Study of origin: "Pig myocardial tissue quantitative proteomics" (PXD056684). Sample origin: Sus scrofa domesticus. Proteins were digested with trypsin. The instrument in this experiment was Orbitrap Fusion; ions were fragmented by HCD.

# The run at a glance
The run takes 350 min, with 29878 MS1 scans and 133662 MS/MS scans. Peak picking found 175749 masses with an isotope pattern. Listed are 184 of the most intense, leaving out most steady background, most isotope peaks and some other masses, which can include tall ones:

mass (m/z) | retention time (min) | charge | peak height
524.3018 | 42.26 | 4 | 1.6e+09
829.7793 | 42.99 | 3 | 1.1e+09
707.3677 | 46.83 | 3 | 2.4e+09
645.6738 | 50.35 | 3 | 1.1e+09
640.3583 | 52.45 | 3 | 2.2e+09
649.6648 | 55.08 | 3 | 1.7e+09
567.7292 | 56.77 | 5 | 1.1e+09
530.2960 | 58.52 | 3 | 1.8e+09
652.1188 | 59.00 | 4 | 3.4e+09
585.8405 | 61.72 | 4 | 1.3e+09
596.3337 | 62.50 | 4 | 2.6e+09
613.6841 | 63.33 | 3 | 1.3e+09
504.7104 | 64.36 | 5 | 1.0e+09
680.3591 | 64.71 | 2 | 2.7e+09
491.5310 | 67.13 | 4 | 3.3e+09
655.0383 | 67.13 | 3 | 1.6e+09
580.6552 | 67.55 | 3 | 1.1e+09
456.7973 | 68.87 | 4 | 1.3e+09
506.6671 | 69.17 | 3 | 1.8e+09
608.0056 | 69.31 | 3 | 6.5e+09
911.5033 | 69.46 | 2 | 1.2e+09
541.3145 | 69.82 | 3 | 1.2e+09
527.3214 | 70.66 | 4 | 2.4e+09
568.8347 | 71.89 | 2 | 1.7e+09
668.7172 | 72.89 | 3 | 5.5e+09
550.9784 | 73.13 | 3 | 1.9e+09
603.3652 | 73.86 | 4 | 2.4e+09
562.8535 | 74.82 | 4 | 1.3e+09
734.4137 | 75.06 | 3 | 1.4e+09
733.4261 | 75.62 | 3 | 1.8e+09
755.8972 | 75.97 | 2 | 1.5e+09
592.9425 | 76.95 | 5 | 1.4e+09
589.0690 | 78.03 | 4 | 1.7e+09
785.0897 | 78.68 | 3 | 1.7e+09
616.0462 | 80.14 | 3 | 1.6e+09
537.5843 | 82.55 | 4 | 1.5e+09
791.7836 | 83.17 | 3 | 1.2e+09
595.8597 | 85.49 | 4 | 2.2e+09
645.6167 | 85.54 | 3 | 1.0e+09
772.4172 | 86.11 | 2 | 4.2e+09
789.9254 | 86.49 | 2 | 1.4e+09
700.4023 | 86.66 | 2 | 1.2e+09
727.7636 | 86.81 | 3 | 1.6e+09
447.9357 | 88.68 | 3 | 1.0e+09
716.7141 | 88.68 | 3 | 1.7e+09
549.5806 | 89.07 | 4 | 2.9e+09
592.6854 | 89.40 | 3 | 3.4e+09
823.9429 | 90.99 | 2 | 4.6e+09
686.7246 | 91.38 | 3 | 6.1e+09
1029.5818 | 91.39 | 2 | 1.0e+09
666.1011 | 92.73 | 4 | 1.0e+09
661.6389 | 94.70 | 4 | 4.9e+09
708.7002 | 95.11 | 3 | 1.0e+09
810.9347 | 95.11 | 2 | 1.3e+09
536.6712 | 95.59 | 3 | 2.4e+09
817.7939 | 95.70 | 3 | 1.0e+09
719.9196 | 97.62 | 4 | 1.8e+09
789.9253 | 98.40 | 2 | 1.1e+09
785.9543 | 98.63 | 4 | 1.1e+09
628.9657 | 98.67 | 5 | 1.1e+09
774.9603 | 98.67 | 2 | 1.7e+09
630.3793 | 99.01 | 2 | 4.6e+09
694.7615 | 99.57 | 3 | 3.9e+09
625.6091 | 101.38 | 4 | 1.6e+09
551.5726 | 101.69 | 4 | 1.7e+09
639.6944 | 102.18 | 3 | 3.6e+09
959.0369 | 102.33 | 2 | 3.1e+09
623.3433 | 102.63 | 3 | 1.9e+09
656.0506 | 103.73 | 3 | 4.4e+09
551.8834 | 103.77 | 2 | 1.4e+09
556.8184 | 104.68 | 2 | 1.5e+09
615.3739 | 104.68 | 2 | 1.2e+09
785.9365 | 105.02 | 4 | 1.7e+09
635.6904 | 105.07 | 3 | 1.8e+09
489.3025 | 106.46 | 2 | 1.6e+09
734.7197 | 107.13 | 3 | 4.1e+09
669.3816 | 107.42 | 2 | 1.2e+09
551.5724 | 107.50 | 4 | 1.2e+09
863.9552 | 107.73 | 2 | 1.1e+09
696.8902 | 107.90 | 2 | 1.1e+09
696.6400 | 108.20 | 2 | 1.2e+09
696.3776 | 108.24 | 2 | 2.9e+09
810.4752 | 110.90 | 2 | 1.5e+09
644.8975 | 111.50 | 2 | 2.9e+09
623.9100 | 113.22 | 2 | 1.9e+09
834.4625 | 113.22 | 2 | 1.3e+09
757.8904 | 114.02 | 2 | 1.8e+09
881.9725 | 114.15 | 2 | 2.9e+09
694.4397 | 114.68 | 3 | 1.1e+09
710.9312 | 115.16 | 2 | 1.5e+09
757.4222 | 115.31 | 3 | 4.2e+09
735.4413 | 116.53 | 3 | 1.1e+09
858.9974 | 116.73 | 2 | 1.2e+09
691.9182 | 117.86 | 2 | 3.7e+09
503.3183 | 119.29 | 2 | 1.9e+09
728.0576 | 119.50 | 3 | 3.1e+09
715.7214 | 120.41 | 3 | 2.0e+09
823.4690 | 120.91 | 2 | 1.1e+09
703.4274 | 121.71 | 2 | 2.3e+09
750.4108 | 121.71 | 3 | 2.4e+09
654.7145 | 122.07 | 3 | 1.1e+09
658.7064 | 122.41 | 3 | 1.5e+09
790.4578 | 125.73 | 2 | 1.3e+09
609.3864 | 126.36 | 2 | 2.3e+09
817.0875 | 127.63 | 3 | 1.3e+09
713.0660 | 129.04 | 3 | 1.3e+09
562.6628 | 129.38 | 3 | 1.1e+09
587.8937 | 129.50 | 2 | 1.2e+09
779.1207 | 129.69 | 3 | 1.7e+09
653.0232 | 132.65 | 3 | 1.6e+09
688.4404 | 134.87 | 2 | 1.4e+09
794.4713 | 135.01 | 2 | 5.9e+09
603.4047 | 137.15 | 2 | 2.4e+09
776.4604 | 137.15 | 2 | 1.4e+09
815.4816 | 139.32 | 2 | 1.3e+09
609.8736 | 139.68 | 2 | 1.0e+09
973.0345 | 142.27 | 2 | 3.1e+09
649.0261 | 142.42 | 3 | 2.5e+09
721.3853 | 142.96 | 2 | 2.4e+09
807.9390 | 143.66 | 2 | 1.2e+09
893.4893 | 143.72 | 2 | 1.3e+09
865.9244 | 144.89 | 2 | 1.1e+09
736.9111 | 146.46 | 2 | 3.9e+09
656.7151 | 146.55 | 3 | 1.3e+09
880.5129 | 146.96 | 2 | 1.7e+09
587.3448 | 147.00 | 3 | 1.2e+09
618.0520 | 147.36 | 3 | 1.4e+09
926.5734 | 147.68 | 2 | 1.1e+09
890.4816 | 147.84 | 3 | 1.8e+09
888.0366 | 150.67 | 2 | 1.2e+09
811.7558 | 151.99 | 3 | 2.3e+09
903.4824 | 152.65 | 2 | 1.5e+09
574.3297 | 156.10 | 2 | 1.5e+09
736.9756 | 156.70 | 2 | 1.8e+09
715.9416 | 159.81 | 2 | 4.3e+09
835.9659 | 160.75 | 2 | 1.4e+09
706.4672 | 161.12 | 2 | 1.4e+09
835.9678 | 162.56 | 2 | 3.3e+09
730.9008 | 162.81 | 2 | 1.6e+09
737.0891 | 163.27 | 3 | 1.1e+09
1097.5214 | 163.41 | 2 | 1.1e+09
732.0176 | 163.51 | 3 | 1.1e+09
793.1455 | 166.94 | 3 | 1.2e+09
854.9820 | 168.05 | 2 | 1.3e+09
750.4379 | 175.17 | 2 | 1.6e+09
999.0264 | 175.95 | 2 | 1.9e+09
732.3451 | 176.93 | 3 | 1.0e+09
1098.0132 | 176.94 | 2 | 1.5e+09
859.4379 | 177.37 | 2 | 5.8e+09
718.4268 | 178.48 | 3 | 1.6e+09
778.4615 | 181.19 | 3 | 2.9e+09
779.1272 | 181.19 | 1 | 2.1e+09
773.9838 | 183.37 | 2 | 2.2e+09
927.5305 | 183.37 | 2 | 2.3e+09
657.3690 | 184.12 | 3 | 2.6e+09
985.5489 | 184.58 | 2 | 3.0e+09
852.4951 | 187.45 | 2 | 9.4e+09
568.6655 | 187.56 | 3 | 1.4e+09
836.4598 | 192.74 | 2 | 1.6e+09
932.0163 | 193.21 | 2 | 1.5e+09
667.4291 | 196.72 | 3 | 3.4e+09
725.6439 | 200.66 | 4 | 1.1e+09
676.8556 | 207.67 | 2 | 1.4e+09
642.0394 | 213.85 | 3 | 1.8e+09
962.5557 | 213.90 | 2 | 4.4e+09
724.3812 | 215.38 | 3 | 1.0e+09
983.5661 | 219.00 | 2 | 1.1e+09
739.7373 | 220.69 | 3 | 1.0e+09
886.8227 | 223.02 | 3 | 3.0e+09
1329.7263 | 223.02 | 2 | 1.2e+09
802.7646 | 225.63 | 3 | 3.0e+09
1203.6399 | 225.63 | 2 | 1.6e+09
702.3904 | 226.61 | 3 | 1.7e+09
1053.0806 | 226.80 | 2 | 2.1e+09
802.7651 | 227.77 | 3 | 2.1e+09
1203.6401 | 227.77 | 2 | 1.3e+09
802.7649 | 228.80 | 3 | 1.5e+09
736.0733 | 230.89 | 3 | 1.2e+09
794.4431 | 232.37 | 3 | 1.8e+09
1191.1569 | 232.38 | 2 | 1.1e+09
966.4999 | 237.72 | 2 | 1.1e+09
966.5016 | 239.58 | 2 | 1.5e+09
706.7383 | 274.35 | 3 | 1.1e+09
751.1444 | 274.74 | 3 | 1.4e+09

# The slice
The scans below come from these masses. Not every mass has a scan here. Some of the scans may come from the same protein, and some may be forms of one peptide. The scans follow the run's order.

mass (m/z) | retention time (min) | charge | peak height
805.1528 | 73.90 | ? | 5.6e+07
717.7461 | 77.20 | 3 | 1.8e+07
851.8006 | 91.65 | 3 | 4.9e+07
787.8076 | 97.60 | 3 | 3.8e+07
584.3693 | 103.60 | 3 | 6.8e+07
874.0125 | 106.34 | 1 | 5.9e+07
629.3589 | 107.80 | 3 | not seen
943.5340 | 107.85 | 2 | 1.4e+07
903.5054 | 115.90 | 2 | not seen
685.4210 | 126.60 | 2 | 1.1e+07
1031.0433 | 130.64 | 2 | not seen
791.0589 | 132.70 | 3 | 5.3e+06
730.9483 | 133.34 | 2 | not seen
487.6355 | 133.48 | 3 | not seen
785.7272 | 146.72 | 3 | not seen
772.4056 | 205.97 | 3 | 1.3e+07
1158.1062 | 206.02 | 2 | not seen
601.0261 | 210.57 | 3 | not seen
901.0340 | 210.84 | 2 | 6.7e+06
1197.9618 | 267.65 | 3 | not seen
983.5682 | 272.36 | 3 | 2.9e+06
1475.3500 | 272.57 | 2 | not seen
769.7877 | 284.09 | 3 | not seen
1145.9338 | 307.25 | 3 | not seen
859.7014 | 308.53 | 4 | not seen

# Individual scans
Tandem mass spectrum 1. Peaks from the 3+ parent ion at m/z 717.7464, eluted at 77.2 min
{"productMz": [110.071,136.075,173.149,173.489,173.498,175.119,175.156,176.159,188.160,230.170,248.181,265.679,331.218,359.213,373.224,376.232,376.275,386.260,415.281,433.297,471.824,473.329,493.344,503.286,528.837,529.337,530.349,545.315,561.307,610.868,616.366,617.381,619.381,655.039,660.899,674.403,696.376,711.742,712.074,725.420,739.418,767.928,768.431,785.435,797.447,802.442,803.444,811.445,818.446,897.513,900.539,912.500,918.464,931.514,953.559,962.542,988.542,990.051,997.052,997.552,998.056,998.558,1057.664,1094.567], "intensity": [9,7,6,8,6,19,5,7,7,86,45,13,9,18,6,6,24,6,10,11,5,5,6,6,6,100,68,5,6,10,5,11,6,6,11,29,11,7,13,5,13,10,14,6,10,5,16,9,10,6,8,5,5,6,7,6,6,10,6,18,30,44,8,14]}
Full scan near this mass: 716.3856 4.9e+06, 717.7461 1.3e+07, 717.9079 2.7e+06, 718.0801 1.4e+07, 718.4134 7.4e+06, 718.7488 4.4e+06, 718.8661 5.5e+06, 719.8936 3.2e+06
Marked peaks:
  376.275 y1 +K[TMT6plex]
  433.297 y2 +G
  530.349 y3 +P
  265.679 y3++
  617.381 y4 +S
  674.403 y5 +G
  803.444 y6 +E
  1094.567 y8 +YQ
  359.213 b1 +[TMT6plex]-E
  415.281 b3++ +LK[TMT6plex]
  471.824 b4++ +L
  1057.664 b5 +D
  529.337 b5++
  610.868 b6++ +Y
  739.418 b8++ +QE
  767.928 b9++ +G
  811.445 b10++ +S
  785.435 y6-H2O
  802.442 b10-H2O++
  331.218 a1
  711.742 precursor-H2O+++
  712.074 precursor-NH3+++
  136.075 imm Y
  230.170 tag ion
  768.431 b9++ M+1
Proposed sequence: [TMT6plex]-ELK[TMT6plex]LDYQEGSPGK[TMT6plex], 99%
From: Inter-alpha-trypsin inhibitor heavy chain 4 (A0A8D1VGB0)

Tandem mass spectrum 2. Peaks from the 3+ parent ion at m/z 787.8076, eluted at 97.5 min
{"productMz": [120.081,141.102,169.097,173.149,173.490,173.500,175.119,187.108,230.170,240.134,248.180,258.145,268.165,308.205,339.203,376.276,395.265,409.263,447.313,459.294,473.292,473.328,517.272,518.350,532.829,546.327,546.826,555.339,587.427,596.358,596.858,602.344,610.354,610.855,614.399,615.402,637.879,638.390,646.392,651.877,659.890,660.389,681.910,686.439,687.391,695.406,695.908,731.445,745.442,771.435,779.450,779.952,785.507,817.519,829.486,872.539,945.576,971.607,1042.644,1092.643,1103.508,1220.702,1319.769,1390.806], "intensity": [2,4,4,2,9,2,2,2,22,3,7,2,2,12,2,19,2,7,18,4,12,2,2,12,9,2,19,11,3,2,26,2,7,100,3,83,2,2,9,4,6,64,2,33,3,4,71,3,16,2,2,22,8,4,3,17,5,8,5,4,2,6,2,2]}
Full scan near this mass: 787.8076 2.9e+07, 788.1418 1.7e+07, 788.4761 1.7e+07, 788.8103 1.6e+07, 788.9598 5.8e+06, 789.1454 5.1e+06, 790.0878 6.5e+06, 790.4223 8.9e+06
Marked peaks:
  376.276 y1 +K[TMT6plex]
  447.313 y2 +A
  518.350 y3 +A
  615.402 y4 +P
  308.205 y4++
  686.439 y5 +A
  785.507 y6 +V
  872.539 y7 +S
  971.607 y8 +V
  1042.644 y9 +A
  587.427 b1 +[TMT6plex]-K[TMT6plex]
  817.519 b3 +TE
  409.263 b3++
  945.576 b4 +Q
  473.292 b4++
  1092.643 b5 +F
  546.826 b5++
  1220.702 b6 +Q
  610.855 b6++
  1319.769 b7 +V
  660.389 b7++
  1390.806 b8 +A
  695.908 b8++
  745.442 b9++ +V
  602.344 b6-NH3++
  651.877 b7-NH3++
  687.391 b8-NH3++
  779.952 b10-H2O++
  829.486 b11-H2O++
  141.102 AP-CO internal
  169.097 AP internal
  187.108 VS internal
  240.134 APA internal
  258.145 AVS internal
  268.165 VAP internal
  339.203 VAPA internal
  120.081 imm F
  230.170 tag ion
Proposed sequence: [TMT6plex]-K[TMT6plex]TEQFQVAVSVAPAAK[TMT6plex], 99%
From: Inter-alpha-trypsin inhibitor heavy chain 4 (A0A8D1VGB0)

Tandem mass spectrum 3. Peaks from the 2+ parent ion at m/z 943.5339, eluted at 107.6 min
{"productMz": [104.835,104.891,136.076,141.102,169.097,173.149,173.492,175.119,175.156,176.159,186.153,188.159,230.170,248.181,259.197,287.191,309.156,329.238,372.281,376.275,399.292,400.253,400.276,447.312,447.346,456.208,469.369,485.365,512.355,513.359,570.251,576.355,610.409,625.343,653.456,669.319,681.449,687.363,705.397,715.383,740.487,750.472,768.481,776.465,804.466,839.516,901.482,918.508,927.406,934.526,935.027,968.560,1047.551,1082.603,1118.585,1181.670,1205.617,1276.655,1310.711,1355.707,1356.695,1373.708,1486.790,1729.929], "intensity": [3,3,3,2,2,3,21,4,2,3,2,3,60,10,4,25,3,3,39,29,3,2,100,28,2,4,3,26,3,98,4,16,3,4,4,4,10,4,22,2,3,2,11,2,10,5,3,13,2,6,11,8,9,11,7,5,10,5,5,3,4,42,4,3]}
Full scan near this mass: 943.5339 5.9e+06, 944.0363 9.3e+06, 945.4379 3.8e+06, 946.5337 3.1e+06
Marked peaks:
  376.275 y1 +K[TMT6plex]
  447.312 y2 +A
  576.355 y3 +E
  705.397 y4 +E
  804.466 y5 +V
  918.508 y6 +N
  1047.551 y7 +E
  1118.585 y8 +A
  1205.617 y9 +S
  1276.655 y10 +A
  1373.708 y11 +P
  687.363 y11++
  1486.790 y12 +L
  287.191 b1 +[TMT6plex]-G
  400.276 b2 +L
  513.359 b3 +L
  610.409 b4 +P
  681.449 b5 +A
  768.481 b6 +S
  839.516 b7 +A
  968.560 b8 +E
  1082.603 b9 +N
  1181.670 b10 +V
  1310.711 b11 +E
  901.482 y6-NH3
  1355.707 y11-H2O
  750.472 b6-H2O
  259.197 a1
  372.281 a2
  485.365 a3
  653.456 a5
  740.487 a6
  934.526 precursor-H2O++
  935.027 precursor-NH3++
  141.102 PA-CO internal
  169.097 PA internal
  456.208 PASAE internal
  570.251 PASAEN internal
  230.170 tag ion
Proposed sequence: [TMT6plex]-GLLPASAENVEEAK[TMT6plex], 99%
From: Inter-alpha-trypsin inhibitor heavy chain 4 (A0A8D1VGB0)

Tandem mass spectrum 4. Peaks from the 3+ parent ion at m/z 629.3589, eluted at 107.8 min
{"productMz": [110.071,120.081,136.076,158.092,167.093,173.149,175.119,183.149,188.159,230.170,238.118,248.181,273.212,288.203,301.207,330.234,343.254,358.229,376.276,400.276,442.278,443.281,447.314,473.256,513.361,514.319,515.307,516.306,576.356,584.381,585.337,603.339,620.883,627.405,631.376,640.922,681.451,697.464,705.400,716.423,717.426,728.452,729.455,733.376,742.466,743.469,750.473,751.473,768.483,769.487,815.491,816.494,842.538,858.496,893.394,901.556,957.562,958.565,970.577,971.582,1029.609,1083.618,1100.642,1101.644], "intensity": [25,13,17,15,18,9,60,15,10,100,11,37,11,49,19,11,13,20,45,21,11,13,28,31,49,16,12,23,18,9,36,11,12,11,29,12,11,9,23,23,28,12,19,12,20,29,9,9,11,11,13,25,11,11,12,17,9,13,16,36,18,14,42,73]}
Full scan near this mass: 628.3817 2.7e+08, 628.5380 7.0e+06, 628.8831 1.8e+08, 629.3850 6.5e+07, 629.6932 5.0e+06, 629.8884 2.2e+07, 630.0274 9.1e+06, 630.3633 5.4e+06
The same neutral mass as scan 3, at another charge and at about the same time. Recurring here: scan 3's b2, b3, b5, b6, y1, y2, y3 and y4.
Marked peaks:
  376.276 y1 +K[TMT6plex]
  447.314 y2 +A
  576.356 y3 +E
  705.400 y4 +E
  400.276 b2 +[TMT6plex]-GL
  513.361 b3 +L
  681.451 b5 +PA
  768.483 b6 +S
  750.473 b6-H2O
  230.170 tag ion
Proposed sequence: [TMT6plex]-GLLPASAENVEEAK[TMT6plex], 98%
From: Inter-alpha-trypsin inhibitor heavy chain 4 (A0A8D1VGB0)
Further peaks fit a co-eluting peptide: [TMT6plex]-QGVLTLEIR, charge 2, m/z 629.39; its peaks: y1 175.119, y2 288.203, b3 514.319, b4 627.405, y5 631.376, b5 728.452, b7 970.577

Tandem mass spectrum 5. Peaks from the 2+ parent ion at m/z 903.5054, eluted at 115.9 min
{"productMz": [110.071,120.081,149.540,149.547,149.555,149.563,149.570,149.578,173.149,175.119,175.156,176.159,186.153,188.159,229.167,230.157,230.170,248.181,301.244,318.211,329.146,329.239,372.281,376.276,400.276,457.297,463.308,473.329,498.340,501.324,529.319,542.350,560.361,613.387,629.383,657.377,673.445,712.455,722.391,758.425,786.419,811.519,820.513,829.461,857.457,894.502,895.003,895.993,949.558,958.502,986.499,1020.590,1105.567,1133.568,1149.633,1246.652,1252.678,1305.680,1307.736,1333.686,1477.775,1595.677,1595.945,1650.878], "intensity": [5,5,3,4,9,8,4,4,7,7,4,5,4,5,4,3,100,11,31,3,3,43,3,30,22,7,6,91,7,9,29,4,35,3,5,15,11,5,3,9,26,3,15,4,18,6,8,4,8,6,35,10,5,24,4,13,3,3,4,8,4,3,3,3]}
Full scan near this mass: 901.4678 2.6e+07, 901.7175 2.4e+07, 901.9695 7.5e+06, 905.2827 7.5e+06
Marked peaks:
  376.276 y1 +K[TMT6plex]
  473.329 y2 +P
  560.361 y3 +S
  673.445 y4 +L
  820.513 y5 +F
  949.558 y6 +E
  1020.590 y7 +A
  1149.633 y8 +E
  1477.775 y11 +AEQ
  329.239 b1 +[TMT6plex]-V
  400.276 b2 +A
  529.319 b3 +E
  657.377 b4 +Q
  786.419 b5 +E
  857.457 b6 +A
  986.499 b7 +E
  1133.568 b8 +F
  1246.652 b9 +L
  1333.686 b10 +S
  542.350 y3-H2O
  301.244 a1
  372.281 a2
  501.324 a3
  629.383 a4
  758.425 a5
  829.461 a6
  958.502 a7
  1105.567 a8
  894.502 precursor-H2O++
  329.146 AEQ internal
  120.081 imm F
  230.170 tag ion
  895.003 precursor-H2O++ M+1
Proposed sequence: [TMT6plex]-VAEQEAEFLSPK[TMT6plex], 99%
From: Inter-alpha-trypsin inhibitor heavy chain 4 (A0A8D1VGB0)

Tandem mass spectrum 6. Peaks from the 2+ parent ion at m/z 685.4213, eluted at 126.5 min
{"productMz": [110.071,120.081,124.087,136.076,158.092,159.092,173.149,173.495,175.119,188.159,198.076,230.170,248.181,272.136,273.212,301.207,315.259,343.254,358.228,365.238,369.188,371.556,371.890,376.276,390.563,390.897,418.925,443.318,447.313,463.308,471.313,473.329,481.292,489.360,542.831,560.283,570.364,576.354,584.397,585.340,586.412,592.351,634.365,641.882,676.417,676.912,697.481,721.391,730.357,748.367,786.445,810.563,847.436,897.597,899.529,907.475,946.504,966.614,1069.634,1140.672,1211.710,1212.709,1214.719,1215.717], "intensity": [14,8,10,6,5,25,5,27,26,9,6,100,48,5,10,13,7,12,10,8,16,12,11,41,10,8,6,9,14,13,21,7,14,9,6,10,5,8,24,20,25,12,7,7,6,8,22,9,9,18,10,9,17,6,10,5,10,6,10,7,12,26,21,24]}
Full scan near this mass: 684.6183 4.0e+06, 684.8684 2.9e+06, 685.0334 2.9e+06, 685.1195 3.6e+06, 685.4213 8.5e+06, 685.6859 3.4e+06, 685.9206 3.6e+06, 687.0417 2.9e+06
Marked peaks:
  175.119 y1 +R
  560.283 y5
  786.445 y7 +LL
  899.529 y8 +L
  1069.634 y10 +GL
  301.207 b1 +[TMT6plex]-A
  358.228 b2 +G
  471.313 b3 +L
  584.397 b4 +L
  697.481 b5 +L
  810.563 b6 +L
  897.597 b7 +S
  158.092 y1-NH3
  272.136 y2-NH3
  369.188 y3-NH3
  966.614 b8-H2O
  273.212 a1
  443.318 a3
  676.417 precursor-H2O++
  676.912 precursor-NH3++
  230.170 tag ion
Proposed sequence: [TMT6plex]-AGLLLLSSPNR, 99%
From: Inter-alpha-trypsin inhibitor heavy chain 4 (A0A8D1VGB0)
Further peaks fit a co-eluting peptide: [TMT6plex]-NTDTSVVVTWEESK[TMT6plex], charge 3, m/z 685.03; its peaks: y1 376.276, y2 463.308, y3 592.351, y4 721.391, b5 748.367, b6 847.436, y5 907.475, b7 946.504

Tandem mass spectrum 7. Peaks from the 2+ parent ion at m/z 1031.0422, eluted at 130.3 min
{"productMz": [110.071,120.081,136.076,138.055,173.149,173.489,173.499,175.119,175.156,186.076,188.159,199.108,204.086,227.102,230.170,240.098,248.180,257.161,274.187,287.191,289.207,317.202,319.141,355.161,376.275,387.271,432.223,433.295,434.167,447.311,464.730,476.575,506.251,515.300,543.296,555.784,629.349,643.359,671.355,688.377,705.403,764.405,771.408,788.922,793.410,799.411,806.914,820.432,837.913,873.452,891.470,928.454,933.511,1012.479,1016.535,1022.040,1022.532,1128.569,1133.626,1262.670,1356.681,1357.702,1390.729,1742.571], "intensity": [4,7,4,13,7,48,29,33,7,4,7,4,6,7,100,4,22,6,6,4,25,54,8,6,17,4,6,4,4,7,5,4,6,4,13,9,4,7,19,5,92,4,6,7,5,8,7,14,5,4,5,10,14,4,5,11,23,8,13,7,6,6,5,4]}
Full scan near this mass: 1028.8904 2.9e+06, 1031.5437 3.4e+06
Marked peaks:
  175.119 y1 +R
  274.187 y2 +V
  387.271 y3 +I
  705.403 y6 +GNF
  820.432 y7 +D
  933.511 y8 +L
  1133.626 y10 +TV
  1262.670 y11 +E
  1390.729 y12 +Q
  317.202 b1 +[TMT6plex]-S
  543.296 b3 +PE
  671.355 b4 +Q
  799.411 b5 +Q
  928.454 b6 +E
  1128.569 b8 +TV
  1356.681 b10 +LD
  257.161 y2-NH3
  688.377 y6-NH3
  1012.479 b7-NH3
  289.207 a1
  515.300 a3
  643.359 a4
  1022.040 precursor-H2O++
  1022.532 precursor-NH3++
  199.108 PE-CO internal
  227.102 PE internal
  319.141 GNF internal
  355.161 PEQ internal
  432.223 GNFI internal
  434.167 DGNF internal
  120.081 imm F
  230.170 tag ion
Proposed sequence: [TMT6plex]-SPEQQETVLDGNFIVR, 99%
From: Inter-alpha-trypsin inhibitor heavy chain 4 (A0A8D1VGB0)

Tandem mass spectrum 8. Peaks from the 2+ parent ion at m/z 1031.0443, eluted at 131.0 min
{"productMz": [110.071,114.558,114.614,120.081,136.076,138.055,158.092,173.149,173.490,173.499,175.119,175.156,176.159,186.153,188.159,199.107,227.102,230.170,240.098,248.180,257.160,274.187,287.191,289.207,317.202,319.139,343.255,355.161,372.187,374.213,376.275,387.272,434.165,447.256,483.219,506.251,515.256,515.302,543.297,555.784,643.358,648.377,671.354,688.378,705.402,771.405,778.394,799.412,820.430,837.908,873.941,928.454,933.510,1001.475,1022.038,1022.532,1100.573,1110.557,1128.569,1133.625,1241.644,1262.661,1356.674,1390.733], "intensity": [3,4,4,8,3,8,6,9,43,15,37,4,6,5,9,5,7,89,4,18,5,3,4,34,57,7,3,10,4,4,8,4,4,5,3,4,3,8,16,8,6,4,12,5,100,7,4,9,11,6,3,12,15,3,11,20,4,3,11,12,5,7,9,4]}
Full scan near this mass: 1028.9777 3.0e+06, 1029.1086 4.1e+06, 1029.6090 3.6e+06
The same precursor as scan 7. The peaks in common include scan 7's y2, y3, y6, y7, y8, y10, y11 and y12.
Marked peaks:
  175.119 y1 +R
  274.187 y2 +V
  387.272 y3 +I
  648.377 y5 +NF
  705.402 y6 +G
  820.430 y7 +D
  933.510 y8 +L
  1133.625 y10 +TV
  1262.661 y11 +E
  1390.733 y12 +Q
  317.202 b1 +[TMT6plex]-S
  543.297 b3 +PE
  671.354 b4 +Q
  799.412 b5 +Q
  928.454 b6 +E
  1128.569 b8 +TV
  1241.644 b9 +L
  1356.674 b10 +D
  158.092 y1-NH3
  257.160 y2-NH3
  688.378 y6-NH3
  1110.557 b8-H2O
  289.207 a1
  515.302 a3
  643.358 a4
  1100.573 a8
  1022.038 precursor-H2O++
  1022.532 precursor-NH3++
  199.107 PE-CO internal
  227.102 PE internal
  319.139 GNF internal
  355.161 PEQ internal
  434.165 DGNF internal
  483.219 PEQQ internal
  120.081 imm F
  230.170 tag ion
Proposed sequence: [TMT6plex]-SPEQQETVLDGNFIVR, 99%
From: Inter-alpha-trypsin inhibitor heavy chain 4 (A0A8D1VGB0)

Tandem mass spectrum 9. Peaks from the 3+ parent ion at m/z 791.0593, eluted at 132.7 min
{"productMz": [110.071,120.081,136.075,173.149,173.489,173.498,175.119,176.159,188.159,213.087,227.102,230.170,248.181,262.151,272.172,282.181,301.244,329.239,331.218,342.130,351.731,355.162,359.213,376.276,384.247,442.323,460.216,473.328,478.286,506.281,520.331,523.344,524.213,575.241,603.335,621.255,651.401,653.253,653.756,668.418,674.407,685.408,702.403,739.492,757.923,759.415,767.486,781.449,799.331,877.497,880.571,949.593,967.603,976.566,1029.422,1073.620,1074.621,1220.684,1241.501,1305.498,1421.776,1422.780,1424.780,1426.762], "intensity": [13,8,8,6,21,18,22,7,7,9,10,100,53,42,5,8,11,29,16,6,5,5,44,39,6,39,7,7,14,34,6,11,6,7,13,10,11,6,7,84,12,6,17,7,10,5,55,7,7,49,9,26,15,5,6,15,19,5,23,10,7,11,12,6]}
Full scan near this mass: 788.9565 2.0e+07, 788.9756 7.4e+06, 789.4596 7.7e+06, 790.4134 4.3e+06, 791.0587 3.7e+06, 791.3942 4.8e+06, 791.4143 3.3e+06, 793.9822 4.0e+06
Marked peaks:
  175.119 y1 +R
  262.151 y2 +S
  524.213 y4 +M[Oxidation]D
  1305.498 y11
  653.253 y11++
  329.239 b1 +[TMT6plex]-V
  442.323 b2 +L
  668.418 b4 +PE
  767.486 b5 +V
  880.571 b6 +L
  967.603 b7 +S
  460.216 y4-CH4SO
  575.241 y5-CH4SO
  799.331 y7-CH4SO
  1029.422 y9-CH4SO
  1241.501 y11-CH4SO
  621.255 y11-CH4SO++
  949.593 b7-H2O
  301.244 a1
  739.492 a5
  342.130 PDE internal
  110.071 imm H
  230.170 tag ion
  653.756 y11++ M+1
Proposed sequence: [TMT6plex]-VLPEVLSVPDETSHDM[Oxidation]DSR, 99%
From: Inter-alpha-trypsin inhibitor heavy chain 4 (A0A8D1VGB0)
Further peaks fit a co-eluting peptide: [TMT6plex]-EFPVPEQFK[TMT6plex], charge 2, m/z 789.95; its peaks: y1 376.276, b2 506.281, y2 523.344, b3 603.335, y3 651.401, b4 702.403, y5 877.497, y6 976.566, y7 1073.620, y8 1220.684

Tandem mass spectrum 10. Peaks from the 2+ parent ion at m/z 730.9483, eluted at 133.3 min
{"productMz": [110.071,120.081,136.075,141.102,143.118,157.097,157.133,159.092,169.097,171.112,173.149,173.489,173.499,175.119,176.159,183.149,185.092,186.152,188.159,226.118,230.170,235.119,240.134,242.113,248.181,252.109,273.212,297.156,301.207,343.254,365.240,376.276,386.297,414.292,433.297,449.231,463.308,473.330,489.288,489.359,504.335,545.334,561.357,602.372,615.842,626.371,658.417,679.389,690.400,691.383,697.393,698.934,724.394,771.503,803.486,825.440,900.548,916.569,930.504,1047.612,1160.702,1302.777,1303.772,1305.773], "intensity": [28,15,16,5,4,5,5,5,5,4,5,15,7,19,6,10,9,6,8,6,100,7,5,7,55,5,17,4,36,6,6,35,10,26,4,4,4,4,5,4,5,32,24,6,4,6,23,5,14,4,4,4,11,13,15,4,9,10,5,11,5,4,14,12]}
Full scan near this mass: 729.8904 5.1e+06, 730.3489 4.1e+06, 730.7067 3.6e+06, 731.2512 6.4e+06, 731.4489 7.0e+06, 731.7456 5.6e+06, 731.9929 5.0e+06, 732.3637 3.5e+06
Marked peaks:
  376.276 y1 +K[TMT6plex]
  504.335 y2 +Q
  561.357 y3 +G
  690.400 y4 +E
  803.486 y5 +L
  916.569 y6 +L
  1047.612 y7 +M
  1160.702 y8 +I
  301.207 b1 +[TMT6plex]-A
  414.292 b2 +I
  545.334 b3 +M
  658.417 b4 +L
  771.503 b5 +L
  900.548 b6 +E
  273.212 a1
  386.297 a2
  230.170 tag ion
Proposed sequence: [TMT6plex]-AIMLLEGQK[TMT6plex], 99%
From: Epimerase family protein SDR39U1 (A0A4X1STU7)

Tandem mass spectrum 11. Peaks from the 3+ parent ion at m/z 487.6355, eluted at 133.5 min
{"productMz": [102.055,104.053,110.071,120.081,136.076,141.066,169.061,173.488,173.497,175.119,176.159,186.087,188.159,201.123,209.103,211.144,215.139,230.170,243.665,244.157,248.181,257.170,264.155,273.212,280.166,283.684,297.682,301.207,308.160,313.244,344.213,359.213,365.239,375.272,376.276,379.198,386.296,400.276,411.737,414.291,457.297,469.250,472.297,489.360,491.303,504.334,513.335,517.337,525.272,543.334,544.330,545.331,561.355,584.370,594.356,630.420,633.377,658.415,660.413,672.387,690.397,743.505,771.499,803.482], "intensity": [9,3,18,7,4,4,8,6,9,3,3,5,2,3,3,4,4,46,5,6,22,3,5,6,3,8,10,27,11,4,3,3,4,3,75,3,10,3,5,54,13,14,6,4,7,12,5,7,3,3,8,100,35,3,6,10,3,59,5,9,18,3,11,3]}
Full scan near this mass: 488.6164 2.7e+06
The same neutral mass as scan 10, in a different charge state and at about the same time. Shared peaks include that scan's b3, b4, b5, y1, y2, y3, y4 and y5.
Marked peaks:
  376.276 y1 +K[TMT6plex]
  504.334 y2 +Q
  561.355 y3 +G
  690.397 y4 +E
  803.482 y5 +L
  301.207 b1 +[TMT6plex]-A
  414.291 b2 +I
  545.331 b3 +M
  658.415 b4 +L
  771.499 b5 +L
  244.157 y2-NH3++
  544.330 y3-NH3
  672.387 y4-H2O
  273.212 a1
  386.296 a2
  517.337 a3
  630.420 a4
  743.505 a5
  186.087 GQ internal
  102.055 imm E
  104.053 imm M
  230.170 tag ion
Proposed sequence: [TMT6plex]-AIMLLEGQK[TMT6plex], 99%
From: Epimerase family protein SDR39U1 (A0A4X1STU7)

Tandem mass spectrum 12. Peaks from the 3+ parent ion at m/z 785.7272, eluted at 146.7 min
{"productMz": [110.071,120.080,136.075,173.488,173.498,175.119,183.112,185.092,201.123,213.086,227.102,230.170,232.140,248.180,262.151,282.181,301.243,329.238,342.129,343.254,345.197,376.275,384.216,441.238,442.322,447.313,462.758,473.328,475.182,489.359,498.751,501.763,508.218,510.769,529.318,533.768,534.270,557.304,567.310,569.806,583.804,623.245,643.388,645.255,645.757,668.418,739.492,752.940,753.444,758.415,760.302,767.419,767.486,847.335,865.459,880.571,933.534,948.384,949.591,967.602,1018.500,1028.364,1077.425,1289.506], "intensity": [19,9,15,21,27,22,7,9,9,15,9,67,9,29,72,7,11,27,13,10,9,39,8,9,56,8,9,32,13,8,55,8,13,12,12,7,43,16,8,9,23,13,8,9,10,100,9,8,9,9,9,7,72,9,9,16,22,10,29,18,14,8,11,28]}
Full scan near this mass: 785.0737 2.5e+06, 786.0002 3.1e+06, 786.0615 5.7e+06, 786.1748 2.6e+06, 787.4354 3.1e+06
Compared with scan 9, this peptide measures about 16.00 Da lighter. The peaks in common include scan 9's b1, b2, b4, b5, b6, b7, y1 and y2. Moved by the same mass, divided by the ion's charge: that scan's y4 to 508.218, y11 to 1289.506, y11++ to 645.255.
Marked peaks:
  175.119 y1 +R
  262.151 y2 +S
  508.218 y4 +MD
  623.245 y5 +D
  760.302 y6 +H
  847.335 y7 +S
  948.384 y8 +T
  1077.425 y9 +E
  1289.506 y11 +PD
  645.255 y11++
  329.238 b1 +[TMT6plex]-V
  442.322 b2 +L
  668.418 b4 +PE
  767.486 b5 +V
  880.571 b6 +L
  967.602 b7 +S
  949.591 b7-H2O
  301.243 a1
  739.492 a5
  183.112 LS-H2O internal
  185.092 PD-CO internal
  201.123 LS internal
  213.086 PD internal
  227.102 PE internal
  342.129 PDE internal
  110.071 imm H
  230.170 tag ion
  645.757 y11++ M+1
Proposed sequence: [TMT6plex]-VLPEVLSVPDETSHDMDSR, 99%
From: Inter-alpha-trypsin inhibitor heavy chain 4 (A0A8D1VGB0)

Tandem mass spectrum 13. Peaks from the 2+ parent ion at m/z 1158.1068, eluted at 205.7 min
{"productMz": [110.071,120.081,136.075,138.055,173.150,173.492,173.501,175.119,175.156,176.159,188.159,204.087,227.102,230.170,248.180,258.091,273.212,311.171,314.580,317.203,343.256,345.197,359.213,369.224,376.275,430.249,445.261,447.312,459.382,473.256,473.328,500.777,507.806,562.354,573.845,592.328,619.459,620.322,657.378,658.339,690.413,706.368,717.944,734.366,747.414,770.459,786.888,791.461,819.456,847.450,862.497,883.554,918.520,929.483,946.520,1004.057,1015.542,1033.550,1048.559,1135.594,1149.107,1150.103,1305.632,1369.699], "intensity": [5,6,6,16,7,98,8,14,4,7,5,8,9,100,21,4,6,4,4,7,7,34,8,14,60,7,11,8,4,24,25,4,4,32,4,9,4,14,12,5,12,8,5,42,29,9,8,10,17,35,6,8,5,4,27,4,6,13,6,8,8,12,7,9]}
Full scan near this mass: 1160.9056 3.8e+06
Marked peaks:
  376.275 y1 +K[TMT6plex]
  562.354 y2 +W
  690.413 y3 +Q
  791.461 y4 +T
  862.497 y5 +A
  1048.559 y7 +GE
  1135.594 y8 +S
  1369.699 y10 +SF
  345.197 b1 +[TMT6plex]-D
  473.256 b2 +Q
  620.322 b3 +F
  734.366 b4 +N
  847.450 b5 +L
  946.520 b6 +V
  1033.550 b7 +S
  1015.542 b7-H2O
  317.203 a1
  445.261 a2
  592.328 a3
  706.368 a4
  819.456 a5
  918.520 a6
  1149.107 precursor-H2O++
  120.081 imm F
  230.170 tag ion
Proposed sequence: [TMT6plex]-DQFNLVSFSGEATQWK[TMT6plex], 99%
From: Inter-alpha-trypsin inhibitor heavy chain 4 (A0A8D1VGB0)

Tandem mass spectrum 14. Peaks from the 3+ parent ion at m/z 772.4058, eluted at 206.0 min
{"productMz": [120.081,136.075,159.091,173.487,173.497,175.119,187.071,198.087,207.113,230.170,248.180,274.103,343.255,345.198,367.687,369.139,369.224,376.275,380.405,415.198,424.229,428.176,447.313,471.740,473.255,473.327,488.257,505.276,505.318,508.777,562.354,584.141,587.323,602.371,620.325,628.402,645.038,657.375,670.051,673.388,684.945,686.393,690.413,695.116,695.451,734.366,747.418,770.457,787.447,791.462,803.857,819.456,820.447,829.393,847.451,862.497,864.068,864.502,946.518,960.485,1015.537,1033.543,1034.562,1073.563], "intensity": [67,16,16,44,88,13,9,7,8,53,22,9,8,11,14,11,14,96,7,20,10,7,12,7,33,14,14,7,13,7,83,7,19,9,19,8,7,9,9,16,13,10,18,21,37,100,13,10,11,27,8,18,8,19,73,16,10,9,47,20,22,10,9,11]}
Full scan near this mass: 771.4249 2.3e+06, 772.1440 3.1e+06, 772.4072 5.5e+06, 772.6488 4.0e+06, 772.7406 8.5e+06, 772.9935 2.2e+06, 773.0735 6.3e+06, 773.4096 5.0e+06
Same neutral mass as scan 13, in a different charge state and at about the same time. Recurring here: scan 13's b5, b6, b7, y1, y2, y3, y4 and y5.
Marked peaks:
  376.275 y1 +K[TMT6plex]
  562.354 y2 +W
  690.413 y3 +Q
  791.462 y4 +T
  862.497 y5 +A
  345.198 b1 +[TMT6plex]-D
  473.255 b2 +Q
  620.325 b3 +F
  734.366 b4 +N
  847.451 b5 +L
  946.518 b6 +V
  1033.543 b7 +S
  673.388 y3-NH3
  1015.537 b7-H2O
  819.456 a5
  187.071 GE internal
  274.103 SGE internal
  120.081 imm F
  159.091 imm W
  230.170 tag ion
Proposed sequence: [TMT6plex]-DQFNLVSFSGEATQWK[TMT6plex], 99%
From: Inter-alpha-trypsin inhibitor heavy chain 4 (A0A8D1VGB0)

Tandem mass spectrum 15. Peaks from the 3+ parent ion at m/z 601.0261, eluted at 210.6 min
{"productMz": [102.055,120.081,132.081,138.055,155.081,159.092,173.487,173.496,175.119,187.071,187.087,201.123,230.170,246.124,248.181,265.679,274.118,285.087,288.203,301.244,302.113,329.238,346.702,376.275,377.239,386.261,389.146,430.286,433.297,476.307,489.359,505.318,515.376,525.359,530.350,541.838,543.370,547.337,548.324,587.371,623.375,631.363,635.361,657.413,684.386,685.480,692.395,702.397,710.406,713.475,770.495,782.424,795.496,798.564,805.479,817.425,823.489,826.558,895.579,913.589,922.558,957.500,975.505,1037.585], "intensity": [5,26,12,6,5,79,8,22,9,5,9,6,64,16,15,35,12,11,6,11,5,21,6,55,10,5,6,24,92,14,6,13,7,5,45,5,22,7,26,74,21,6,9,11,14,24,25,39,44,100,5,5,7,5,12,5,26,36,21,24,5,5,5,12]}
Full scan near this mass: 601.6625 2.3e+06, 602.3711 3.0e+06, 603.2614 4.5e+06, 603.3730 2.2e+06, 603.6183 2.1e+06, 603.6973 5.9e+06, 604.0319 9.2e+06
Marked peaks:
  376.275 y1 +K[TMT6plex]
  433.297 y2 +G
  530.350 y3 +P
  265.679 y3++
  587.371 y4 +G
  702.397 y5 +D
  975.505 y7 +SW
  329.238 b1 +[TMT6plex]-V
  430.286 b2 +T
  543.370 b3 +I
  713.475 b5 +GL
  826.558 b6 +L
  913.589 b7 +S
  684.386 y5-H2O
  957.500 y7-H2O
  525.359 b3-H2O
  895.579 b7-H2O
  301.244 a1
  515.376 a3
  685.480 a5
  798.564 a6
  155.081 GP internal
  201.123 LS internal
  246.124 SW-CO internal
  274.118 SW internal
  302.113 WD internal
  389.146 SWD internal
  159.092 imm W
  230.170 tag ion
Proposed sequence: [TMT6plex]-VTIGLLSWDGPGK[TMT6plex], 99%
From: Inter-alpha-trypsin inhibitor heavy chain 4 (A0A8D1VGB0)

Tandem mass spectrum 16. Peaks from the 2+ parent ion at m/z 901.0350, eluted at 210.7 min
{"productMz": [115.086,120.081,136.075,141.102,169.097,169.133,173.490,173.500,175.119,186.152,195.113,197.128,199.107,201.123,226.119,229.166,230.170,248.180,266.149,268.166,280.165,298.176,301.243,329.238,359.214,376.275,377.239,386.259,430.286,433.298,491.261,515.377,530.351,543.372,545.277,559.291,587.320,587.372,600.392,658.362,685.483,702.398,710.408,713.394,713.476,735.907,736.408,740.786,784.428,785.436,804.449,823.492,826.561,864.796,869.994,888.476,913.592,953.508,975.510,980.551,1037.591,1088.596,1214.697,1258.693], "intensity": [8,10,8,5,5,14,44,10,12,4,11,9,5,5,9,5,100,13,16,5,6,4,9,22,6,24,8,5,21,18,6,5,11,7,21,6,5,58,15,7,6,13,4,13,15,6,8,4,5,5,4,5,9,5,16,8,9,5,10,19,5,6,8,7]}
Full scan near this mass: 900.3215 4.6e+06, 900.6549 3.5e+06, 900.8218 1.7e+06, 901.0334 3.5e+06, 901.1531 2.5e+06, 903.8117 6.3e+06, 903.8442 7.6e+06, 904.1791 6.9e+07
The same neutral mass as scan 15, in a different charge state and at about the same time. Recurring here: scan 15's b6, b7, y1, y2, y3, y4, y5 and y7.
Marked peaks:
  376.275 y1 +K[TMT6plex]
  433.298 y2 +G
  530.351 y3 +P
  587.372 y4 +G
  702.398 y5 +D
  888.476 y6 +W
  975.510 y7 +S
  1088.596 y8 +L
  1258.693 y10 +GL
  329.238 b1 +[TMT6plex]-V
  430.286 b2 +T
  543.372 b3 +I
  600.392 b4 +G
  713.476 b5 +L
  826.561 b6 +L
  913.592 b7 +S
  1214.697 b9 +WD
  301.243 a1
  515.377 a3
  685.483 a5
  230.170 tag ion
Proposed sequence: [TMT6plex]-VTIGLLSWDGPGK[TMT6plex], 99%
From: Inter-alpha-trypsin inhibitor heavy chain 4 (A0A8D1VGB0)

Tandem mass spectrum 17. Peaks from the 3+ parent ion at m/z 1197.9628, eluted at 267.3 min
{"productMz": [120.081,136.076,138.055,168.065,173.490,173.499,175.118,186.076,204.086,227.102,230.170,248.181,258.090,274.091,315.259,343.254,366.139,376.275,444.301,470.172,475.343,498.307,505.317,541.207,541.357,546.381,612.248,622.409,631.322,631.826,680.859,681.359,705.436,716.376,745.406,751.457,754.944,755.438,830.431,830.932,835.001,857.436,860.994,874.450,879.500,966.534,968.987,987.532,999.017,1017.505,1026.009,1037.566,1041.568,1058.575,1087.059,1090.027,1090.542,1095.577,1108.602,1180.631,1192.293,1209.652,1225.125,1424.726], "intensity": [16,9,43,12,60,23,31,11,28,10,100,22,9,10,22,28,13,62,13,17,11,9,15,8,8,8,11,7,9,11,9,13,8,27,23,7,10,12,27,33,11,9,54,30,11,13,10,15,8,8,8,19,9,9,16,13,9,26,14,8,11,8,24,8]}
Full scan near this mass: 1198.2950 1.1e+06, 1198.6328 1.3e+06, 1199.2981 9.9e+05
Marked peaks:
  175.118 y1 +R
  541.357 y4 +PLR
  498.307 y8++
  860.994 y16++
  1095.577 y20++
  1180.631 y22++ +GL
  343.254 b1 +[TMT6plex]-I
  444.301 b2 +T
  745.406 b4 +WD
  874.450 b5 +E
  987.532 b6 +L
  1058.575 b7 +A
  751.457 y6-NH3
  1087.059 y20-NH3++
  315.259 a1
  1192.293 precursor-NH3+++
  470.172 PPC[Carbamidomethyl]D internal
  541.207 PPC[Carbamidomethyl]DA internal
  612.248 PPC[Carbamidomethyl]DAA internal
  230.170 tag ion
Proposed sequence: [TMT6plex]-ITWDELASSGLPPC[Carbamidomethyl]DAAVNLAGENILNPLRR, 90%
From: Epimerase family protein SDR39U1 (A0A4X1STU7)

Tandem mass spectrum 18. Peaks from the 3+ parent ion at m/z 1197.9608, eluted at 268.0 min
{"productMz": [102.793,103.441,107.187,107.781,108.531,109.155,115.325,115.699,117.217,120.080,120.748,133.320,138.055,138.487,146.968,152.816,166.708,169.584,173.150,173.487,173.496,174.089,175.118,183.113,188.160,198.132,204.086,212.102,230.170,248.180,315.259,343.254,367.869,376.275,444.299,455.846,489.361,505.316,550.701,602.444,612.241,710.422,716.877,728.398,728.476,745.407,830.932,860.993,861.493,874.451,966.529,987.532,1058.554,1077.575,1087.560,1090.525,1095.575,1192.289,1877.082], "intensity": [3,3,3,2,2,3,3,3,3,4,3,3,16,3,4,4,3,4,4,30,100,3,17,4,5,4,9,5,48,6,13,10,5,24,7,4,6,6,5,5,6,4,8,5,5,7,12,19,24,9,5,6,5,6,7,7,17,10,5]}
Same precursor as scan 17. Recurring here: scan 17's b1, b2, b4, b5, b6, y1, y16++ and y20++.
Marked peaks:
  175.118 y1 +R
  860.993 y16++
  1095.575 y20++
  343.254 b1 +[TMT6plex]-I
  444.299 b2 +T
  745.407 b4 +WD
  874.451 b5 +E
  987.532 b6 +L
  315.259 a1
  1192.289 precursor-NH3+++
  612.241 PPC[Carbamidomethyl]DAA internal
  230.170 tag ion
  861.493 y16++ M+1
Proposed sequence: [TMT6plex]-ITWDELASSGLPPC[Carbamidomethyl]DAAVNLAGENILNPLRR, 90%
From: Epimerase family protein SDR39U1 (A0A4X1STU7)

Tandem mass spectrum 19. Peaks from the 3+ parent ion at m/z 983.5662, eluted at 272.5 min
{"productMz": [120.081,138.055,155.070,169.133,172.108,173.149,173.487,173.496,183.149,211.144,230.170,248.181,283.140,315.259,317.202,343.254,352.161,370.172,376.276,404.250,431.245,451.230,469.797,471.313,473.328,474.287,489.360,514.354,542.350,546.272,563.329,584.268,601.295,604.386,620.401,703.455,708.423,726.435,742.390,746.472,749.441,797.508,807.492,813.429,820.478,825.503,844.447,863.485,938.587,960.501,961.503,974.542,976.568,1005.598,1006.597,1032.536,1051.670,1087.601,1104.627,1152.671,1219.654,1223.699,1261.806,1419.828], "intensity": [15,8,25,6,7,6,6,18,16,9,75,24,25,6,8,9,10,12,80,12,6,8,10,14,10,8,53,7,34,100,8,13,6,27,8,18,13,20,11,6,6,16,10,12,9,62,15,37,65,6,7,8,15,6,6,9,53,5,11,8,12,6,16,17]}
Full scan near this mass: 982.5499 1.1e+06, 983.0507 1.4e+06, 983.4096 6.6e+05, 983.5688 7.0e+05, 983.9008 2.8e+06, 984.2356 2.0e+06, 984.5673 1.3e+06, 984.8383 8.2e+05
Marked peaks:
  376.276 y1 +K[TMT6plex]
  489.360 y2 +L
  604.386 y3 +D
  703.455 y4 +V
  863.485 y5 +C[Carbamidomethyl]
  976.568 y6 +L
  1104.627 y7 +Q
  1219.654 y8 +D
  844.447 y13++
  343.254 b1 +[TMT6plex]-I
  471.313 b2 +Q
  542.350 b3 +A
  726.435 b5 +PS
  825.503 b6 +V
  938.587 b7 +I
  1051.670 b8 +L
  1261.806 b10 +PL
  1087.601 y7-NH3
  708.423 b5-H2O
  807.492 b6-H2O
  315.259 a1
  514.354 a3
  797.508 a6
  183.149 LP-CO internal
  211.144 LP internal
  283.140 PGQ internal
  370.172 PGQS internal
  584.268 PGQSVD internal
  230.170 tag ion
Proposed sequence: [TMT6plex]-IQAPSVILPLPGQSVDQLC[Carbamidomethyl]VDLK[TMT6plex], 99%
From: Inter-alpha-trypsin inhibitor heavy chain 4 (A0A8D1VGB0)
Further peaks fit a co-eluting peptide: [TMT6plex]-SNDPVAFALAEMLK[TMT6plex], charge 2, m/z 982.55; its peaks: b2 431.245, b3 546.272, y3 620.401, b5 742.390, y4 749.441, b6 813.429, y5 820.478, b7 960.501

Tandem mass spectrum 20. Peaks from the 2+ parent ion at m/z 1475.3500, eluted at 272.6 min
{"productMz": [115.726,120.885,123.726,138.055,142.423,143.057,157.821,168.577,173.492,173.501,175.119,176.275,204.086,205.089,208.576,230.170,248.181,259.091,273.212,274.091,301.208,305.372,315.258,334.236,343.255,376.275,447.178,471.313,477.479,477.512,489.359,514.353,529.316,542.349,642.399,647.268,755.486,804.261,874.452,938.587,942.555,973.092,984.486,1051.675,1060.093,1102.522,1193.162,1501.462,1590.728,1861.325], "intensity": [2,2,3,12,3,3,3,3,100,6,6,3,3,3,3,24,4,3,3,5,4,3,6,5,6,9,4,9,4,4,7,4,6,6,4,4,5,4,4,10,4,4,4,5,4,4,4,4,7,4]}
Marked peaks:
  376.275 y1 +K[TMT6plex]
  489.359 y2 +L
  343.255 b1 +[TMT6plex]-I
  471.313 b2 +Q
  542.349 b3 +A
  938.587 b7
  1051.675 b8 +L
  315.258 a1
  514.353 a3
  230.170 tag ion
Proposed sequence: [TMT6plex]-IQAPSVILPLPGQSVDQLC[Carbamidomethyl]VDLK[TMT6plex] selected as M+1, 85% or other, 15%
From: Inter-alpha-trypsin inhibitor heavy chain 4 (A0A8D1VGB0)

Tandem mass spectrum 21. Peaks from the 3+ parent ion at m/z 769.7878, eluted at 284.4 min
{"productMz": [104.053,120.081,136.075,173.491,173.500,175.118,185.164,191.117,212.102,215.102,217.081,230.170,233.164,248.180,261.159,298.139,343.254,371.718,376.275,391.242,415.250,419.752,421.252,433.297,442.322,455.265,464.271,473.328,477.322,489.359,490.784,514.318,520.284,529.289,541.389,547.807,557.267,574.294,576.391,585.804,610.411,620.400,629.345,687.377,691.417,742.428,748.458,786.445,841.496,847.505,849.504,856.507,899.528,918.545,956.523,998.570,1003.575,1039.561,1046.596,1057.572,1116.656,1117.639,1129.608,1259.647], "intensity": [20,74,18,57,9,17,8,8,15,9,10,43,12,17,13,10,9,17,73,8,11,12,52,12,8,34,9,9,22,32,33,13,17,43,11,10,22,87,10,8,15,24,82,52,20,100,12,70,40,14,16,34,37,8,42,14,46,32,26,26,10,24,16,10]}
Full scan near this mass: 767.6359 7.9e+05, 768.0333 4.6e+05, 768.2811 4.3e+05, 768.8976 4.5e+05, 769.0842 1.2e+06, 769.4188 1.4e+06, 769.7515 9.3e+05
Marked peaks:
  376.275 y1 +K[TMT6plex]
  489.359 y2 +L
  620.400 y3 +M
  748.458 y4 +Q
  849.504 y5 +T
  442.322 b2 +[TMT6plex]-VL
  541.389 b3 +V
  856.507 b8
  1003.575 b9 +F
  1116.656 b10 +I
  1117.639 y8-NH3
  104.053 imm M
  120.081 imm F
  230.170 tag ion
Proposed sequence: [TMT6plex]-VLVGGGSGFIGTALTQMLK[TMT6plex], 99%
From: Epimerase family protein SDR39U1 (A0A4X1STU7)
Further peaks fit a co-eluting peptide: [TMT6plex]-GQVDLVDTMAFLVIPNSTR, charge 3, m/z 769.08; its peaks: y1 175.118, b2 415.250, b3 514.318, y5 574.294, b4 629.345, y6 687.377, b5 742.428, y7 786.445, b6 841.496, y8 899.528, b7 956.523, y9 1046.596, b8 1057.572, b10 1259.647

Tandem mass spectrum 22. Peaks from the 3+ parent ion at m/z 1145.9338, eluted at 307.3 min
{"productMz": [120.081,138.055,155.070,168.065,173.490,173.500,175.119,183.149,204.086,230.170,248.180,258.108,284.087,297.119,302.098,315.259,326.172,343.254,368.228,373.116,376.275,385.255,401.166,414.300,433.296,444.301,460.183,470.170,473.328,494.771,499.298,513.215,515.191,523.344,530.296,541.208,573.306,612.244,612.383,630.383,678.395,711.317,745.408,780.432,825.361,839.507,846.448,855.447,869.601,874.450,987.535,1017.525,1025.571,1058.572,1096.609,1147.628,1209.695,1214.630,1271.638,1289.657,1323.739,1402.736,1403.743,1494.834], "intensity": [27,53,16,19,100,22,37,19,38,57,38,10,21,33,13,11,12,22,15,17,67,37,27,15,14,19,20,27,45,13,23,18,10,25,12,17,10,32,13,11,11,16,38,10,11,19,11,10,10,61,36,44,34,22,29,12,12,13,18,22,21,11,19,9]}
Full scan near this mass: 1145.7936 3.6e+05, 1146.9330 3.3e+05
Relative to scan 18, the neutral mass is about 156.08 Da lighter. Recurring here: scan 18's b1, b2, b4, b5, b6 and y1. Moved by the same mass, divided by the ion's charge: that scan's y20++ to 1017.525 (y19++ here).
Marked peaks:
  175.119 y1 +R
  385.255 y3 +PL
  499.298 y4 +N
  612.383 y5 +L
  839.507 y7 +NI
  1025.571 y9 +GE
  1096.609 y10 +A
  1209.695 y11 +L
  1323.739 y12 +N
  1017.525 y19++
  343.254 b1 +[TMT6plex]-I
  444.301 b2 +T
  630.383 b3 +W
  745.408 b4 +D
  874.450 b5 +E
  987.535 b6 +L
  1058.572 b7 +A
  1289.657 b10 +SSG
  1402.736 b11 +L
  368.228 y3-NH3
  1214.630 b9-H2O
  1271.638 b10-H2O
  315.259 a1
  258.108 DAA internal
  373.116 PC[Carbamidomethyl]D internal
  470.170 PPC[Carbamidomethyl]D internal
  515.191 PC[Carbamidomethyl]DAA internal
  541.208 PPC[Carbamidomethyl]DA internal
  612.244 PPC[Carbamidomethyl]DAA internal
  230.170 tag ion
  1403.743 b11 M+1
Proposed sequence: [TMT6plex]-ITWDELASSGLPPC[Carbamidomethyl]DAAVNLAGENILNPLR, 99%
From: Epimerase family protein SDR39U1 (A0A4X1STU7)

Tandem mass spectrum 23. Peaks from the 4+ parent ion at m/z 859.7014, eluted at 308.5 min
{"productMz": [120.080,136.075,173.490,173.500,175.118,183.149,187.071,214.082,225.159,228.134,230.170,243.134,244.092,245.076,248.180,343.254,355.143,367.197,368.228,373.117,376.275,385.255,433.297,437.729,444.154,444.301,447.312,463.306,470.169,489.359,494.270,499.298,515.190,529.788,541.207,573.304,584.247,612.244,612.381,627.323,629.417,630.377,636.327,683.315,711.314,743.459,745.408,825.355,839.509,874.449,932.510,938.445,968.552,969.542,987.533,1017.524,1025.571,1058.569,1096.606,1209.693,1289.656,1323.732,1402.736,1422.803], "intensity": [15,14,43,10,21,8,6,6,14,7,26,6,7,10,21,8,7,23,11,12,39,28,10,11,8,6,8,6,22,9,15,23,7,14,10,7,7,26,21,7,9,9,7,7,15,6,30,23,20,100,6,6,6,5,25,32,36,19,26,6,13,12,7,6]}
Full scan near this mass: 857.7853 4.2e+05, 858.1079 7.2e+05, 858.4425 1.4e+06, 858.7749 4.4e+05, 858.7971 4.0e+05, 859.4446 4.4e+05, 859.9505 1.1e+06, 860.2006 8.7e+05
The same neutral mass as scan 22, at another charge. The peaks in common include that scan's y4, y5, y7, y9, y10, y11, y12 and y19++.
Marked peaks:
  175.118 y1 +R
  385.255 y3 +PL
  499.298 y4 +N
  612.381 y5 +L
  839.509 y7 +NI
  968.552 y8 +E
  1025.571 y9 +G
  1096.606 y10 +A
  1209.693 y11 +L
  1323.732 y12 +N
  1422.803 y13 +V
  1017.524 y19++
  343.254 b1 +[TMT6plex]-I
  444.301 b2 +T
  630.377 b3 +W
  745.408 b4 +D
  874.449 b5 +E
  987.533 b6 +L
  1058.569 b7 +A
  1289.656 b10 +SSG
  1402.736 b11 +L
  368.228 y3-NH3
  187.071 DA internal
  228.134 NL internal
  243.134 EL internal
  244.092 EN internal
  245.076 DE internal
  355.143 PPC[Carbamidomethyl] internal
  373.117 PC[Carbamidomethyl]D internal
  444.154 PC[Carbamidomethyl]DA internal
  470.169 PPC[Carbamidomethyl]D internal
  515.190 PC[Carbamidomethyl]DAA internal
  541.207 PPC[Carbamidomethyl]DA internal
  612.244 PPC[Carbamidomethyl]DAA internal
  230.170 tag ion
Proposed sequence: [TMT6plex]-ITWDELASSGLPPC[Carbamidomethyl]DAAVNLAGENILNPLR, 99%
From: Epimerase family protein SDR39U1 (A0A4X1STU7)

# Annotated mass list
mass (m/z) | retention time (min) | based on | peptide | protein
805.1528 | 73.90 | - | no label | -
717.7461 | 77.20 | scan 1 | [TMT6plex]-ELK[TMT6plex]LDYQEGSPGK[TMT6plex] | Inter-alpha-trypsin inhibitor heavy chain 4 (A0A8D1VGB0)
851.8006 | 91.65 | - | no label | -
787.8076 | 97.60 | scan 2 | [TMT6plex]-K[TMT6plex]TEQFQVAVSVAPAAK[TMT6plex] | Inter-alpha-trypsin inhibitor heavy chain 4 (A0A8D1VGB0)
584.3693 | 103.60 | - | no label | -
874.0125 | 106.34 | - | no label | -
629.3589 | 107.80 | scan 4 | [TMT6plex]-GLLPASAENVEEAK[TMT6plex] | Inter-alpha-trypsin inhibitor heavy chain 4 (A0A8D1VGB0)
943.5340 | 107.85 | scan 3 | [TMT6plex]-GLLPASAENVEEAK[TMT6plex] | Inter-alpha-trypsin inhibitor heavy chain 4 (A0A8D1VGB0)
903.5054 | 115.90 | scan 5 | [TMT6plex]-VAEQEAEFLSPK[TMT6plex] | Inter-alpha-trypsin inhibitor heavy chain 4 (A0A8D1VGB0)
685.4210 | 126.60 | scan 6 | [TMT6plex]-AGLLLLSSPNR | Inter-alpha-trypsin inhibitor heavy chain 4 (A0A8D1VGB0)
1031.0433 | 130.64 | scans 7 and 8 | [TMT6plex]-SPEQQETVLDGNFIVR | Inter-alpha-trypsin inhibitor heavy chain 4 (A0A8D1VGB0)
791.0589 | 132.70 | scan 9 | [TMT6plex]-VLPEVLSVPDETSHDM[Oxidation]DSR | Inter-alpha-trypsin inhibitor heavy chain 4 (A0A8D1VGB0)
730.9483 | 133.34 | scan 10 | [TMT6plex]-AIMLLEGQK[TMT6plex] | Epimerase family protein SDR39U1 (A0A4X1STU7)
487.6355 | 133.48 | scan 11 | [TMT6plex]-AIMLLEGQK[TMT6plex] | Epimerase family protein SDR39U1 (A0A4X1STU7)
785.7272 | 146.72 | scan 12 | [TMT6plex]-VLPEVLSVPDETSHDMDSR | Inter-alpha-trypsin inhibitor heavy chain 4 (A0A8D1VGB0)
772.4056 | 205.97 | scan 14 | [TMT6plex]-DQFNLVSFSGEATQWK[TMT6plex] | Inter-alpha-trypsin inhibitor heavy chain 4 (A0A8D1VGB0)
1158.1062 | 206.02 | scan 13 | [TMT6plex]-DQFNLVSFSGEATQWK[TMT6plex] | Inter-alpha-trypsin inhibitor heavy chain 4 (A0A8D1VGB0)
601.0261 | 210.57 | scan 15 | [TMT6plex]-VTIGLLSWDGPGK[TMT6plex] | Inter-alpha-trypsin inhibitor heavy chain 4 (A0A8D1VGB0)
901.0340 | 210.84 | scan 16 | [TMT6plex]-VTIGLLSWDGPGK[TMT6plex] | Inter-alpha-trypsin inhibitor heavy chain 4 (A0A8D1VGB0)
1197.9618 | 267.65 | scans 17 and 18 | [TMT6plex]-ITWDELASSGLPPC[Carbamidomethyl]DAAVNLAGENILNPLRR | Epimerase family protein SDR39U1 (A0A4X1STU7)
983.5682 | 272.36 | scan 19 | [TMT6plex]-IQAPSVILPLPGQSVDQLC[Carbamidomethyl]VDLK[TMT6plex] | Inter-alpha-trypsin inhibitor heavy chain 4 (A0A8D1VGB0)
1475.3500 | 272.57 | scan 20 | [TMT6plex]-IQAPSVILPLPGQSVDQLC[Carbamidomethyl]VDLK[TMT6plex] selected as M+1 | Inter-alpha-trypsin inhibitor heavy chain 4 (A0A8D1VGB0)
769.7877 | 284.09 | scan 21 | [TMT6plex]-VLVGGGSGFIGTALTQMLK[TMT6plex] | Epimerase family protein SDR39U1 (A0A4X1STU7)
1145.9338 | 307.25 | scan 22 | [TMT6plex]-ITWDELASSGLPPC[Carbamidomethyl]DAAVNLAGENILNPLR | Epimerase family protein SDR39U1 (A0A4X1STU7)
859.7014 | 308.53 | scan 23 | [TMT6plex]-ITWDELASSGLPPC[Carbamidomethyl]DAAVNLAGENILNPLR | Epimerase family protein SDR39U1 (A0A4X1STU7)

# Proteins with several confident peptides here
- Scans 1, 2, 3, 4, 5, 6, 7, 8, 9, 12, 13, 14, 15, 16, 19 and 20: 10 peptides of Inter-alpha-trypsin inhibitor heavy chain 4 (A0A8D1VGB0). These scans cover residues 201-216, 302-317, 385-400, 402-415, 603-614, 744-762, 775-797, 878-901 and 955-967 of its 976 residues.
- Scans 10, 11, 17, 18, 21, 22 and 23: 4 peptides of Epimerase family protein SDR39U1 (A0A4X1STU7). These scans cover residues 3-21, 39-69 and 351-359 of its 386 residues.